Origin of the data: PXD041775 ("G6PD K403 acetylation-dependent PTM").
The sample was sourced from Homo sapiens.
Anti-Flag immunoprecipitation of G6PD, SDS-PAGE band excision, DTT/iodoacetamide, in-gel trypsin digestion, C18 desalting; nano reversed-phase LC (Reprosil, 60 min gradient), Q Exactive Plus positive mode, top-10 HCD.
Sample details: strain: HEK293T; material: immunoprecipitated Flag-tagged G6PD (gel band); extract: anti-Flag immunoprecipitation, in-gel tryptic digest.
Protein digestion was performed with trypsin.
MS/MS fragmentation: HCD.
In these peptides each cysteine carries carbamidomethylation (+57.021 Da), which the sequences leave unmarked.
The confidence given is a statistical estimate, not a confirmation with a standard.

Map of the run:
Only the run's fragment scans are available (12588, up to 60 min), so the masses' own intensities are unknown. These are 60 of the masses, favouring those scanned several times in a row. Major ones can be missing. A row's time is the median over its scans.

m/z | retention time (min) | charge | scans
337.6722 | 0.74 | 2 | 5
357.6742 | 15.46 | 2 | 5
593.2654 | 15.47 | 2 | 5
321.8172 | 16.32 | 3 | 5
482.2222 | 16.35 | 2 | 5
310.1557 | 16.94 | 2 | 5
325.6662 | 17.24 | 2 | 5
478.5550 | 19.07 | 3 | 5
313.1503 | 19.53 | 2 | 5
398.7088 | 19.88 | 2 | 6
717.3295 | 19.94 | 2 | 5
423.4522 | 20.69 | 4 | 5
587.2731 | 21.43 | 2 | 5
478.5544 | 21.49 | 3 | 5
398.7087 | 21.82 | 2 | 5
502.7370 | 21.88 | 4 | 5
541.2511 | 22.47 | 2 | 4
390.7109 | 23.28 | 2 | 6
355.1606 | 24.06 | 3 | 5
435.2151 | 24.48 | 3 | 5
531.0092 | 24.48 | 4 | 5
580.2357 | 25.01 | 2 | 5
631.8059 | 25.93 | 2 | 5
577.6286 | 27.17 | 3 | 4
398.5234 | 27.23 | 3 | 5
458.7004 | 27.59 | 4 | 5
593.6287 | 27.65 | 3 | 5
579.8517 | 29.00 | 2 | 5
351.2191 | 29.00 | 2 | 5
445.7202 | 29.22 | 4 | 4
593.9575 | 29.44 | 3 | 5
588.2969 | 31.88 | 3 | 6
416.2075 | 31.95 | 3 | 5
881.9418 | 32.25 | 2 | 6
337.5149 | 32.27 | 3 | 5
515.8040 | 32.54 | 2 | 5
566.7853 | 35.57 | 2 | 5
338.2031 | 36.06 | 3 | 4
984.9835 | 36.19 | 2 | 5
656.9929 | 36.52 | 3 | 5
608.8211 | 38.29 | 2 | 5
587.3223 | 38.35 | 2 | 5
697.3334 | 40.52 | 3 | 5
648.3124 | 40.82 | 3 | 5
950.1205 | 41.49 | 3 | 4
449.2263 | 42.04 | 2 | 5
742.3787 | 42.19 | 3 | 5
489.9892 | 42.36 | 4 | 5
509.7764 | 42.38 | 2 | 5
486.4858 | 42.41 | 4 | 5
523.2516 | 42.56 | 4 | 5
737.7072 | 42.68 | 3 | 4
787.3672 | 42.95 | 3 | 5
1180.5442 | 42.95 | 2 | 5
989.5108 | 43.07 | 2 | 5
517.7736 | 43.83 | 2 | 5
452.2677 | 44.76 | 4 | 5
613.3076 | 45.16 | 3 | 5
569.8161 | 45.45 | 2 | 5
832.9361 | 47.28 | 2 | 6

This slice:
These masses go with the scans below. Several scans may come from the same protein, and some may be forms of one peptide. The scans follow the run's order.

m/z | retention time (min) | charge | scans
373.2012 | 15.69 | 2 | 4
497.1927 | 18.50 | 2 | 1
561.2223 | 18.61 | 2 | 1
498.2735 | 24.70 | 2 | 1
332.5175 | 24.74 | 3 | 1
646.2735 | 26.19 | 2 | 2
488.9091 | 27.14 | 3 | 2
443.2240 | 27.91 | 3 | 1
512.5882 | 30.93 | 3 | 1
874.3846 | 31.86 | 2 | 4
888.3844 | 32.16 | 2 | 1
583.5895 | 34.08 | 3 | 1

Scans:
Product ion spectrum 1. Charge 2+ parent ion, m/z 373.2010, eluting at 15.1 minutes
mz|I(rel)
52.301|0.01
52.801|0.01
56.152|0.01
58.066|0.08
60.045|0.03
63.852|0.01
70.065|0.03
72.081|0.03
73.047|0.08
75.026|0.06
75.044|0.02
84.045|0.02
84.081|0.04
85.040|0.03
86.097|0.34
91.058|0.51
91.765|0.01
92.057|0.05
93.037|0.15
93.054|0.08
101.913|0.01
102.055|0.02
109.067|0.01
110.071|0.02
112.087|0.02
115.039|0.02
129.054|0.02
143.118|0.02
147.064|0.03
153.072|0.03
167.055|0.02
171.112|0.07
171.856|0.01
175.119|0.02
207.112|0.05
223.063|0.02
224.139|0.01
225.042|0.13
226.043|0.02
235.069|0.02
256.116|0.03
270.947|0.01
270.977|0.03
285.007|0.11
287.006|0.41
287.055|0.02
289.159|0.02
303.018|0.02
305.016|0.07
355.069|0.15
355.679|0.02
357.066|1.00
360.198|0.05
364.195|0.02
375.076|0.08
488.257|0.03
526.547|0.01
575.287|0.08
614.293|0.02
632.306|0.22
Candidates:
1) LGSQANR	90%
Source protein: Glucose-6-phosphate 1-dehydrogenase (G6PD, P11413)
Peak identities:
m/z 175.119: y1
m/z 289.159: y2
m/z 360.198: y3
m/z 488.257: y4
m/z 575.287: y5
m/z 632.306: y6
m/z 171.112: b2
m/z 614.293: y6-H2O
m/z 143.118: a2
m/z 364.195: prec-H2O²⁺
m/z 60.045: S immonium
m/z 84.045: Q-NH3 immonium
m/z 86.097: L/I immonium
m/z 112.087: R-NH3 immonium

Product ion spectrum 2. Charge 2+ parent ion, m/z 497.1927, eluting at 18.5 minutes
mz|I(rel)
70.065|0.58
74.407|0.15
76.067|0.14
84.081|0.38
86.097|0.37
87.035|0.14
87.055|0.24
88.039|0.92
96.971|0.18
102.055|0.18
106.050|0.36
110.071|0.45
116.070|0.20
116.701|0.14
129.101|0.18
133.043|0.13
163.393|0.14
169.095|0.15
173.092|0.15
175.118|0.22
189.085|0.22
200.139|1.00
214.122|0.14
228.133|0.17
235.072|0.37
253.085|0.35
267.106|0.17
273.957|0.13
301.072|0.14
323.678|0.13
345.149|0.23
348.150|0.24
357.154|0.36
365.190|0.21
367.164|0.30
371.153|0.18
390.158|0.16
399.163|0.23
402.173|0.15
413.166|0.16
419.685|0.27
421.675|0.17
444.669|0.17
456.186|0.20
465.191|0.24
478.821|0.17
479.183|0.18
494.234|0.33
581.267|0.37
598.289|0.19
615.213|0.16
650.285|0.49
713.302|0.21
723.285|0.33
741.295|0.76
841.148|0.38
Candidates:
1) NIHESCM(ox)S	99%
Source protein: Glucose-6-phosphate 1-dehydrogenase (G6PD, P11413)
Peak identities:
m/z 106.050: y1
m/z 253.085: y2
m/z 228.133: b2
m/z 365.190: b3
m/z 494.234: b4
m/z 581.267: b5
m/z 741.295: b6
m/z 371.153: b6²⁺
m/z 444.669: b7²⁺
m/z 88.039: y1-H2O
m/z 189.085: y2-CH4SO
m/z 235.072: y2-H2O
m/z 723.285: b6-H2O
m/z 87.055: a1
m/z 200.139: a2
m/z 713.302: a6
m/z 465.191: prec-CH4SO²⁺
m/z 267.106: internal HE
m/z 86.097: L/I immonium
m/z 102.055: E immonium
m/z 110.071: H immonium
m/z 133.043: C(cam) immonium

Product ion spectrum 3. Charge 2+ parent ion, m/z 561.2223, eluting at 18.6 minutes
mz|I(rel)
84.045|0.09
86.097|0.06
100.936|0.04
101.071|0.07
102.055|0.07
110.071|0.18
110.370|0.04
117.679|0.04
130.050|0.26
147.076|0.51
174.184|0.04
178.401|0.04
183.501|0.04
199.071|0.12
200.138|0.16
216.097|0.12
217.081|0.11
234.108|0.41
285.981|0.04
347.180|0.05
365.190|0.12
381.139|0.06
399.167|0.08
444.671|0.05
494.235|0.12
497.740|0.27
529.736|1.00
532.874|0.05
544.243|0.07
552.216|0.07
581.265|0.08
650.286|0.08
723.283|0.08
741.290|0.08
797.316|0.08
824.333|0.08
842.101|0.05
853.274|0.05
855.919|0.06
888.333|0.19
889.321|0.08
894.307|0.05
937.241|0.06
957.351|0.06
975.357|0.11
Against scan 2, the neutral mass is about 128.06 Da heavier. Recurring here: that scan's b3, b4, b5, b6 and b7²⁺. Shifted by that mass: scan 2's y1 to 234.108 (y2 here), y2 to 381.139 (y3 here).
Candidates:
1) NIHESCM(ox)SQ	99%
Source protein: Glucose-6-phosphate 1-dehydrogenase (G6PD, P11413)
Peak identities:
m/z 147.076: y1
m/z 234.108: y2
m/z 381.139: y3
m/z 894.307: y7
m/z 365.190: b3
m/z 494.235: b4
m/z 581.265: b5
m/z 741.290: b6
m/z 888.333: b7
m/z 444.671: b7²⁺
m/z 975.357: b8
m/z 130.050: y1-NH3
m/z 216.097: y2-H2O
m/z 217.081: y2-NH3
m/z 347.180: b3-H2O
m/z 723.283: b6-H2O
m/z 824.333: b7-CH4SO
m/z 957.351: b8-H2O
m/z 200.138: a2
m/z 552.216: prec-H2O²⁺
m/z 84.045: E-H2O immonium
m/z 86.097: L/I immonium
m/z 101.071: Q immonium
m/z 102.055: E immonium
m/z 110.071: H immonium

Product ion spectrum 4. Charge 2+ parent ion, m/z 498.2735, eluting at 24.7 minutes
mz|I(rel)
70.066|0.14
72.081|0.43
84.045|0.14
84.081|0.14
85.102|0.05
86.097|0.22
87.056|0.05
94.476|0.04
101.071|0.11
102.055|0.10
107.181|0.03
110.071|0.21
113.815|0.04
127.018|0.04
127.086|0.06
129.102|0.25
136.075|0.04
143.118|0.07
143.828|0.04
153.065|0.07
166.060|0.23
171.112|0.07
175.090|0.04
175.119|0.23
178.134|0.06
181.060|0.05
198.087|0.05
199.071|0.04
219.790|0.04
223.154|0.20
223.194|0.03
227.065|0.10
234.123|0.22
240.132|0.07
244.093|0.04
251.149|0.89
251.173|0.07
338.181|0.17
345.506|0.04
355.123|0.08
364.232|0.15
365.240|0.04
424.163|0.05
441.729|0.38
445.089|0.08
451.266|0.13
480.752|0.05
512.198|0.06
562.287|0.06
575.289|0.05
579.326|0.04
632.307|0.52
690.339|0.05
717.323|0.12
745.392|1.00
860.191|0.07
Compared with scan 1, this peptide measures about 250.14 Da heavier. Recurring here: scan 1's y1, y5 and y6.
Candidates:
1) LHLGSQANR	99%
Source protein: Glucose-6-phosphate 1-dehydrogenase (G6PD, P11413)
Peak identities:
m/z 175.119: y1
m/z 575.289: y5
m/z 632.307: y6
m/z 745.392: y7
m/z 441.729: y8²⁺
m/z 251.149: b2
m/z 364.232: b3
m/z 223.154: a2
m/z 143.118: internal LG-CO
m/z 171.112: internal LG
m/z 84.045: Q-NH3 immonium
m/z 86.097: L/I immonium
m/z 87.056: N immonium
m/z 101.071: Q immonium
m/z 110.071: H immonium

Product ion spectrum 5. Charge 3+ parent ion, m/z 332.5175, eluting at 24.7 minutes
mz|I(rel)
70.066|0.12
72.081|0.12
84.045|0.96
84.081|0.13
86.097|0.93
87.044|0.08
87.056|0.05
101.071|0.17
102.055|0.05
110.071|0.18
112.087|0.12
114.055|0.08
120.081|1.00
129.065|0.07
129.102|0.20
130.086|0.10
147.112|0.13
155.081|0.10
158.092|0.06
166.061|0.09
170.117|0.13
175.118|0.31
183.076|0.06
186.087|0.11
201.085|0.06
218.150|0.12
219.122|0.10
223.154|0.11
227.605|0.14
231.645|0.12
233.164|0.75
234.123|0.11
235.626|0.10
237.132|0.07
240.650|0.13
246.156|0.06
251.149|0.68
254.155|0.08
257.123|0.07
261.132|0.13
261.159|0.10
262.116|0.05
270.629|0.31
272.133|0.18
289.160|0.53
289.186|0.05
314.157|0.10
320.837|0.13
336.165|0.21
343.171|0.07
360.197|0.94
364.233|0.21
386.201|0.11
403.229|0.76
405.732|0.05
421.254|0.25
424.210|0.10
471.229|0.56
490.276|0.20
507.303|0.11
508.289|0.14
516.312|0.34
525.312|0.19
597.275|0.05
The same neutral mass as scan 4, at another charge and at about the same time. Recurring here: that scan's b2, b3 and y1.
Candidates:
1) LHLGSQANR	99%
Source protein: Glucose-6-phosphate 1-dehydrogenase (G6PD, P11413)
Peak identities:
m/z 175.118: y1
m/z 289.160: y2
m/z 360.197: y3
m/z 251.149: b2
m/z 364.233: b3
m/z 421.254: b4
m/z 508.289: b5
m/z 158.092: y1-NH3
m/z 272.133: y2-NH3
m/z 343.171: y3-NH3
m/z 471.229: y4-NH3
m/z 490.276: b5-H2O
m/z 223.154: a2
m/z 386.201: internal LGSQ
m/z 84.045: Q-NH3 immonium
m/z 86.097: L/I immonium
m/z 87.056: N immonium
m/z 101.071: Q immonium
m/z 110.071: H immonium
m/z 112.087: R-NH3 immonium

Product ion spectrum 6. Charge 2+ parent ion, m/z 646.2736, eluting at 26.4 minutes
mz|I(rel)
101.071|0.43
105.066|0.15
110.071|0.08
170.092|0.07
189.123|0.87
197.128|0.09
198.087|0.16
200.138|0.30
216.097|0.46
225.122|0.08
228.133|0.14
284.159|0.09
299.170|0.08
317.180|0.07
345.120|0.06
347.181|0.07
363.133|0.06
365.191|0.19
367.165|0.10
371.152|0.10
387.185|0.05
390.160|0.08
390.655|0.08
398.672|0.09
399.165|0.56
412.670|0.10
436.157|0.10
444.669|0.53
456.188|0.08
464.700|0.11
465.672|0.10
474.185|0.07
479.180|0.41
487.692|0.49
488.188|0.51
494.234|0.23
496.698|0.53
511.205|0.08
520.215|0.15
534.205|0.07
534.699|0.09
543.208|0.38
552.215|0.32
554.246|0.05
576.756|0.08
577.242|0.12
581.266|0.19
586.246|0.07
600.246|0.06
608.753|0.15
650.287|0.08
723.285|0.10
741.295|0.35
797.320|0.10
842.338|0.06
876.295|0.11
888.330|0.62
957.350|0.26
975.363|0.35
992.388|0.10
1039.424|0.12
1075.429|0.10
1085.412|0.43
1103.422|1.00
Relative to scan 3, this peptide measures about 170.10 Da heavier. The peaks in common include scan 3's b3, b4, b5, b6, b7, b7²⁺ and b8. Moved by the same mass: that scan's y1 to 317.180 (y3 here).
Candidates:
1) NIHESCM(ox)SQIG	99%
Source protein: Glucose-6-phosphate 1-dehydrogenase (G6PD, P11413)
Peak identities:
m/z 189.123: y2
m/z 317.180: y3
m/z 228.133: b2
m/z 365.191: b3
m/z 494.234: b4
m/z 581.266: b5
m/z 741.295: b6
m/z 371.152: b6²⁺
m/z 888.330: b7
m/z 444.669: b7²⁺
m/z 975.363: b8
m/z 488.188: b8²⁺
m/z 1103.422: b9
m/z 552.215: b9²⁺
m/z 608.753: b10²⁺
m/z 299.170: y3-H2O
m/z 387.185: y4-NH3
m/z 347.181: b3-H2O
m/z 723.285: b6-H2O
m/z 436.157: b7-NH3²⁺
m/z 957.350: b8-H2O
m/z 479.180: b8-H2O²⁺
m/z 1039.424: b9-CH4SO
m/z 1085.412: b9-H2O
m/z 543.208: b9-H2O²⁺
m/z 600.246: b10-NH3²⁺
m/z 200.138: a2
m/z 1075.429: a9
m/z 198.087: internal SQ-H2O
m/z 216.097: internal SQ
m/z 345.120: internal M(ox)SQ-H2O
m/z 363.133: internal M(ox)SQ
m/z 101.071: Q immonium
m/z 110.071: H immonium

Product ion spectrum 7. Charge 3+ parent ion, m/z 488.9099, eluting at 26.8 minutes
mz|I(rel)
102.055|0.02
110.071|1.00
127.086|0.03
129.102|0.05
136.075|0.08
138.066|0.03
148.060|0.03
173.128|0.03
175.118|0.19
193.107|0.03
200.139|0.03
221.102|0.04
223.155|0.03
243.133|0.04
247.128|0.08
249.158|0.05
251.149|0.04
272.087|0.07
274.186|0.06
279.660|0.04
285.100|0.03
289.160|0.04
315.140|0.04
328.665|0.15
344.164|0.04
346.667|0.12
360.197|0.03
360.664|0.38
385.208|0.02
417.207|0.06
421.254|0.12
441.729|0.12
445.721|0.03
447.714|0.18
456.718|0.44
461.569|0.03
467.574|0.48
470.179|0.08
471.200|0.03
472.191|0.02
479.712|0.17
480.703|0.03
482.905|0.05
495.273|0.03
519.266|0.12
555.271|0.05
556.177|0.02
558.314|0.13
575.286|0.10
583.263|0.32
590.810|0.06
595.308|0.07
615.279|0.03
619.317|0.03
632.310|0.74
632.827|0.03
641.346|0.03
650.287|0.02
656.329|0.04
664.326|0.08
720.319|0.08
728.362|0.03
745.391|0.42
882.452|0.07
Against scan 4, this peptide measures about 469.18 Da heavier. The peaks in common include that scan's y1, y5, y6, y7 and y8²⁺. Moved by the same mass: that scan's b2 to 720.319 (b6 here).
Candidates:
1) HM(ox)NALHLGSQANR	98%
Source protein: Glucose-6-phosphate 1-dehydrogenase (G6PD, P11413)
Peak identities:
m/z 175.118: y1
m/z 289.160: y2
m/z 360.197: y3
m/z 575.286: y5
m/z 632.310: y6
m/z 745.391: y7
m/z 882.452: y8
m/z 441.729: y8²⁺
m/z 590.810: y11²⁺
m/z 664.326: y12²⁺
m/z 285.100: b2
m/z 470.179: b4
m/z 583.263: b5
m/z 720.319: b6
m/z 360.664: b6²⁺
m/z 417.207: b7²⁺
m/z 445.721: b8²⁺
m/z 615.279: y6-NH3
m/z 728.362: y7-NH3
m/z 221.102: b2-CH4SO
m/z 519.266: b5-CH4SO
m/z 555.271: a5
m/z 467.574: prec-CH4SO³⁺
m/z 482.905: prec-H2O³⁺
m/z 223.155: internal LH-CO
m/z 251.149: internal LH
m/z 421.254: internal LHLG
m/z 110.071: H immonium

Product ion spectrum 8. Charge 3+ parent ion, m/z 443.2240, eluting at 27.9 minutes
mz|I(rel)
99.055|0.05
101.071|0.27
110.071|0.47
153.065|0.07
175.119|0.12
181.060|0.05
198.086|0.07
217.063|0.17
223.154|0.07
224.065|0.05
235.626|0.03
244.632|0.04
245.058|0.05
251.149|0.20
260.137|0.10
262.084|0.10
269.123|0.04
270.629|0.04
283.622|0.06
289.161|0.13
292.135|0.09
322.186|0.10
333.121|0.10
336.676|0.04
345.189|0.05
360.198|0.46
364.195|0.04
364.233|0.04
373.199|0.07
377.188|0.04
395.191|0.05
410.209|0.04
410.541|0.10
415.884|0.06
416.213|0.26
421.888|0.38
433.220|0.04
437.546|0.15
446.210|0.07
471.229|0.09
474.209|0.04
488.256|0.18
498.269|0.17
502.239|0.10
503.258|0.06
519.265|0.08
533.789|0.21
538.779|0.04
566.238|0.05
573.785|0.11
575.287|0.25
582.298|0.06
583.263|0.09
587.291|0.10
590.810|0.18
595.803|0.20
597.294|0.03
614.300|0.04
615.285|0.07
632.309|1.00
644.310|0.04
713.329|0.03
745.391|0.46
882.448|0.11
Compared with scan 7, this peptide measures about 137.06 Da lighter. Recurring here: scan 7's y1, y2, y3, y5, y6, y7, y8 and y11²⁺. Shifted by that mass, divided by the ion's charge: that scan's b4 to 333.121 (b3 here), b5 to 446.210 (b4 here), b6 to 583.263 (b5 here), b6²⁺ to 292.135 (b5²⁺ here), b8²⁺ to 377.188 (b7²⁺ here).
Candidates:
1) M(ox)NALHLGSQANR	99%
Source protein: Glucose-6-phosphate 1-dehydrogenase (G6PD, P11413)
Peak identities:
m/z 175.119: y1
m/z 289.161: y2
m/z 360.198: y3
m/z 488.256: y4
m/z 244.632: y4²⁺
m/z 575.287: y5
m/z 632.309: y6
m/z 745.391: y7
m/z 373.199: y7²⁺
m/z 882.448: y8
m/z 498.269: y9²⁺
m/z 533.789: y10²⁺
m/z 590.810: y11²⁺
m/z 262.084: b2
m/z 333.121: b3
m/z 446.210: b4
m/z 583.263: b5
m/z 292.135: b5²⁺
m/z 377.188: b7²⁺
m/z 471.229: y4-NH3
m/z 614.300: y6-H2O
m/z 615.285: y6-NH3
m/z 364.195: y7-H2O²⁺
m/z 433.220: y8-NH3²⁺
m/z 582.298: y11-NH3²⁺
m/z 198.086: b2-CH4SO
m/z 245.058: b2-NH3
m/z 269.123: b3-CH4SO
m/z 519.265: b5-CH4SO
m/z 566.238: b5-NH3
m/z 283.622: b5-NH3²⁺
m/z 421.888: prec-CH4SO³⁺
m/z 437.546: prec-NH3³⁺
m/z 223.154: internal LH-CO
m/z 251.149: internal LH
m/z 322.186: internal ALH
m/z 364.233: internal LHL
m/z 101.071: Q immonium
m/z 110.071: H immonium

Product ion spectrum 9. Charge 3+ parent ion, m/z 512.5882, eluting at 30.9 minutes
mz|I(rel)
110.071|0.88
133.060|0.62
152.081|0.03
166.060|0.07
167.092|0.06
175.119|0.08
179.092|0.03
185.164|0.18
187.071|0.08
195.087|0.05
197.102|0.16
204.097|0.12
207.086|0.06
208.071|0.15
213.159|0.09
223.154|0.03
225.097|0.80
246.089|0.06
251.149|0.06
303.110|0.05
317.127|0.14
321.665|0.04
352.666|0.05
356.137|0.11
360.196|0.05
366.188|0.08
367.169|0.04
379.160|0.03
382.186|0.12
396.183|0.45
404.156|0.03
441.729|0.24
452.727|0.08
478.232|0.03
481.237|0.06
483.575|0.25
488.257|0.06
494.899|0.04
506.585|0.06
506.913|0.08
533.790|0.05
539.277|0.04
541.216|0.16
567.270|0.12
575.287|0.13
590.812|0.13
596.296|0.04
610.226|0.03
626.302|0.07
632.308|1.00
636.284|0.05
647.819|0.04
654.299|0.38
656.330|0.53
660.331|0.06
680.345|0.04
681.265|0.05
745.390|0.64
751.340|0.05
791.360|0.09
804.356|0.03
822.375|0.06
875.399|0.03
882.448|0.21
Against scan 4, the neutral mass is about 540.21 Da heavier. Recurring here: scan 4's y1, y5, y6, y7 and y8²⁺. Moved by the same mass: scan 4's b2 to 791.360 (b7 here).
Candidates:
1) SHMNALHLGSQANR	99%
Source protein: Glucose-6-phosphate 1-dehydrogenase (G6PD, P11413)
Peak identities:
m/z 175.119: y1
m/z 360.196: y3
m/z 488.257: y4
m/z 575.287: y5
m/z 632.308: y6
m/z 745.390: y7
m/z 882.448: y8
m/z 441.729: y8²⁺
m/z 533.790: y10²⁺
m/z 590.812: y11²⁺
m/z 656.330: y12²⁺
m/z 483.575: y13³⁺
m/z 225.097: b2
m/z 356.137: b3
m/z 541.216: b5
m/z 654.299: b6
m/z 791.360: b7
m/z 396.183: b7²⁺
m/z 452.727: b8²⁺
m/z 481.237: b9²⁺
m/z 647.819: y12-NH3²⁺
m/z 207.086: b2-H2O
m/z 636.284: b6-H2O
m/z 197.102: a2
m/z 626.302: a6
m/z 506.585: prec-H2O³⁺
m/z 506.913: prec-NH3³⁺
m/z 223.154: internal LH-CO
m/z 246.089: internal MN
m/z 251.149: internal LH
m/z 317.127: internal MNA
m/z 110.071: H immonium

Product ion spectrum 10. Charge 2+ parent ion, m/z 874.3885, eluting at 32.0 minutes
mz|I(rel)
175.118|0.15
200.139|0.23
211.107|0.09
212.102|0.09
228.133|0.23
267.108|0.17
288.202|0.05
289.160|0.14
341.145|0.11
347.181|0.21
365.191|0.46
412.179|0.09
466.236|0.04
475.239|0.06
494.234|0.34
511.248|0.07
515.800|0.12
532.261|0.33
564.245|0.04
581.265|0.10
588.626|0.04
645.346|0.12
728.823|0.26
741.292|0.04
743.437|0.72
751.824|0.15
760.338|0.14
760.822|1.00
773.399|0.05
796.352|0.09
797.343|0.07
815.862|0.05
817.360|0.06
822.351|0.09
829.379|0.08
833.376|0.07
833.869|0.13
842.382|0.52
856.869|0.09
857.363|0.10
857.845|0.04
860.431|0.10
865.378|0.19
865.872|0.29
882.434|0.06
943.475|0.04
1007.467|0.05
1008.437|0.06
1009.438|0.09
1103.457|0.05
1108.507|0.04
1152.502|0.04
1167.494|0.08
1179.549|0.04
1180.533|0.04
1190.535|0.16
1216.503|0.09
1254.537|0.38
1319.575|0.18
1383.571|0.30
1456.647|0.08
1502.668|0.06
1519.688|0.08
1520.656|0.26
Compared with scan 6, the neutral mass is about 456.23 Da heavier. Recurring here: scan 6's b2, b3, b4, b5 and b6. Moved by the same mass: scan 6's y2 to 645.346 (y5 here), y3 to 773.399 (y6 here).
Candidates:
1) NIHESCM(ox)SQIGWNR	99%
Source protein: Glucose-6-phosphate 1-dehydrogenase (G6PD, P11413)
Peak identities:
m/z 175.118: y1
m/z 289.160: y2
m/z 475.239: y3
m/z 532.261: y4
m/z 645.346: y5
m/z 773.399: y6
m/z 860.431: y7
m/z 1007.467: y8
m/z 1167.494: y9
m/z 1254.537: y10
m/z 1383.571: y11
m/z 760.822: y12²⁺
m/z 817.360: y13²⁺
m/z 228.133: b2
m/z 365.191: b3
m/z 494.234: b4
m/z 581.265: b5
m/z 741.292: b6
m/z 1216.503: b10
m/z 943.475: y8-CH4SO
m/z 1190.535: y10-CH4SO
m/z 1319.575: y11-CH4SO
m/z 728.823: y12-CH4SO²⁺
m/z 211.107: b2-NH3
m/z 347.181: b3-H2O
m/z 1152.502: b10-CH4SO
m/z 200.139: a2
m/z 466.236: a4
m/z 842.382: prec-CH4SO²⁺
m/z 865.378: prec-H2O²⁺
m/z 865.872: prec-NH3²⁺
m/z 267.108: internal HE

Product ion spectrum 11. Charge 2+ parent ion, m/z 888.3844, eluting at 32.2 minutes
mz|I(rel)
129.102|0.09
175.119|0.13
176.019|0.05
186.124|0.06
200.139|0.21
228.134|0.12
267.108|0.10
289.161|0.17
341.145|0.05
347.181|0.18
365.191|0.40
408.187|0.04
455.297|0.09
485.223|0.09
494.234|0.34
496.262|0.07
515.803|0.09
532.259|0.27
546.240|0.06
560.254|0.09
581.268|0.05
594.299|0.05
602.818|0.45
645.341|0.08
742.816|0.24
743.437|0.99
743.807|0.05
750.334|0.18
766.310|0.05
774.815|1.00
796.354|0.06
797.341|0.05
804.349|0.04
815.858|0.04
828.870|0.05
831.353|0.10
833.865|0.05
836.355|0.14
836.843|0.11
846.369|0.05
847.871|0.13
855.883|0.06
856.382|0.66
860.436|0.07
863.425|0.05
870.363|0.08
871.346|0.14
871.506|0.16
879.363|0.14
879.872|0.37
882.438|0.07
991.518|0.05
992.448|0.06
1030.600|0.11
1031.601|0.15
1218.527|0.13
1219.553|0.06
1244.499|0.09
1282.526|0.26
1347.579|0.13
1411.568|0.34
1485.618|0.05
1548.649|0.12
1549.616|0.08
Compared with scan 10, this peptide measures about 27.99 Da heavier. Recurring here: scan 10's b2, b3, b4, y1, y2, y4, y5 and y7. Moved by the same mass, divided by the ion's charge: scan 10's b10 to 1244.499, y10 to 1282.526, y11 to 1411.568, y12²⁺ to 774.815, y13²⁺ to 831.353.
Candidates:
1) NIHES(fo)CM(ox)SQIGWNR	60%
2) NIHESCM(ox)S(fo)QIGWNR	30%
The peaks do not settle the modification site.
Source protein: Glucose-6-phosphate 1-dehydrogenase (G6PD, P11413)
Peak identities for the first candidate:
m/z 175.119: y1
m/z 289.161: y2
m/z 532.259: y4
m/z 645.341: y5
m/z 860.436: y7
m/z 1282.526: y10
m/z 1411.568: y11
m/z 774.815: y12²⁺
m/z 831.353: y13²⁺
m/z 228.134: b2
m/z 365.191: b3
m/z 494.234: b4
m/z 1244.499: b10
m/z 1218.527: y10-CH4SO
m/z 1347.579: y11-CH4SO
m/z 742.816: y12-CH4SO²⁺
m/z 766.310: y12-NH3²⁺
m/z 347.181: b3-H2O
m/z 200.139: a2
m/z 856.382: prec-CH4SO²⁺
m/z 879.363: prec-H2O²⁺
m/z 879.872: prec-NH3²⁺
m/z 267.108: internal HE

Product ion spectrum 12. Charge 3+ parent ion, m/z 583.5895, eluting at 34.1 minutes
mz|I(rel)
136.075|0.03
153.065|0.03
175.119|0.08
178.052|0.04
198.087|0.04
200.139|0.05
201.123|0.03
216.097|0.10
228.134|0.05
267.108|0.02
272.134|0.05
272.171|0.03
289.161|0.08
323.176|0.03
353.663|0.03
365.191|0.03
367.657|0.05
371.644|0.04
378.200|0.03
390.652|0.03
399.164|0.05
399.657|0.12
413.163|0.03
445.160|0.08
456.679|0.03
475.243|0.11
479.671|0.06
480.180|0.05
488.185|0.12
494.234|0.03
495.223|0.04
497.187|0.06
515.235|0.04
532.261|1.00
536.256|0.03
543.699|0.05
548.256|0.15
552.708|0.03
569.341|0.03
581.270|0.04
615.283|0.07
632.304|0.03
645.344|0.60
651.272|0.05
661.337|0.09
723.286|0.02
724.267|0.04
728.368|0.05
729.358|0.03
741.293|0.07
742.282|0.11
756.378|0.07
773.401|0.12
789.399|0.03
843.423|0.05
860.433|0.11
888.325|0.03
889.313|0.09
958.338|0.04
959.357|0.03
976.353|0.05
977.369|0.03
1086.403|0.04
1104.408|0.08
Candidates:
1) N(deam)IHESCM(ox)SQIGWNR	45%
2) NIHESCM(ox)SQIGWNR with an M+1 precursor	5%
3) none of these	50%
The extra dalton could be deamidation or an isotope peak.
Source protein: Glucose-6-phosphate 1-dehydrogenase (G6PD, P11413), if the peptide is right
Peak identities for the first candidate:
m/z 175.119: y1
m/z 289.161: y2
m/z 475.243: y3
m/z 532.261: y4
m/z 645.344: y5
m/z 323.176: y5²⁺
m/z 773.401: y6
m/z 860.433: y7
m/z 495.223: b4
m/z 742.282: b6
m/z 371.644: b6²⁺
m/z 889.313: b7
m/z 445.160: b7²⁺
m/z 976.353: b8
m/z 1104.408: b9
m/z 552.708: b9²⁺
m/z 272.134: y2-NH3
m/z 515.235: y4-NH3
m/z 756.378: y6-NH3
m/z 724.267: b6-H2O
m/z 958.338: b8-H2O
m/z 479.671: b8-H2O²⁺
m/z 1086.403: b9-H2O
m/z 543.699: b9-H2O²⁺
m/z 201.123: a2
m/z 198.087: internal SQ-H2O
m/z 216.097: internal SQ
m/z 267.108: internal HE

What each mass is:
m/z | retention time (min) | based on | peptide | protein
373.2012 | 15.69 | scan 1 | LGSQANR | G6PD
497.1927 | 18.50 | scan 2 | NIHESCM(ox)S | G6PD
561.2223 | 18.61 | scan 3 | NIHESCM(ox)SQ | G6PD
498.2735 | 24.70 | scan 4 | LHLGSQANR | G6PD
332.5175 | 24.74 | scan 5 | LHLGSQANR | G6PD
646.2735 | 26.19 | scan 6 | NIHESCM(ox)SQIG | G6PD
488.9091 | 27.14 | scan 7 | HM(ox)NALHLGSQANR | G6PD
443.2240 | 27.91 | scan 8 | M(ox)NALHLGSQANR | G6PD
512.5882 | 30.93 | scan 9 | SHMNALHLGSQANR | G6PD
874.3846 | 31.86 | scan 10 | NIHESCM(ox)SQIGWNR | G6PD
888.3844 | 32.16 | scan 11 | NIHES(fo)CM(ox)SQIGWNR (site uncertain) | G6PD
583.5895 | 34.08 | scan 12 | N(deam)IHESCM(ox)SQIGWNR (only a guess) | G6PD, if the peptide is right

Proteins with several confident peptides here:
- Scans 1, 2, 3, 4, 5, 6, 7, 8, 9, 10 and 11: 9 peptides of Glucose-6-phosphate 1-dehydrogenase (G6PD, P11413). These scans cover residues 123-136 and 153-166 of its 515 residues. Scan 12 may belong here too.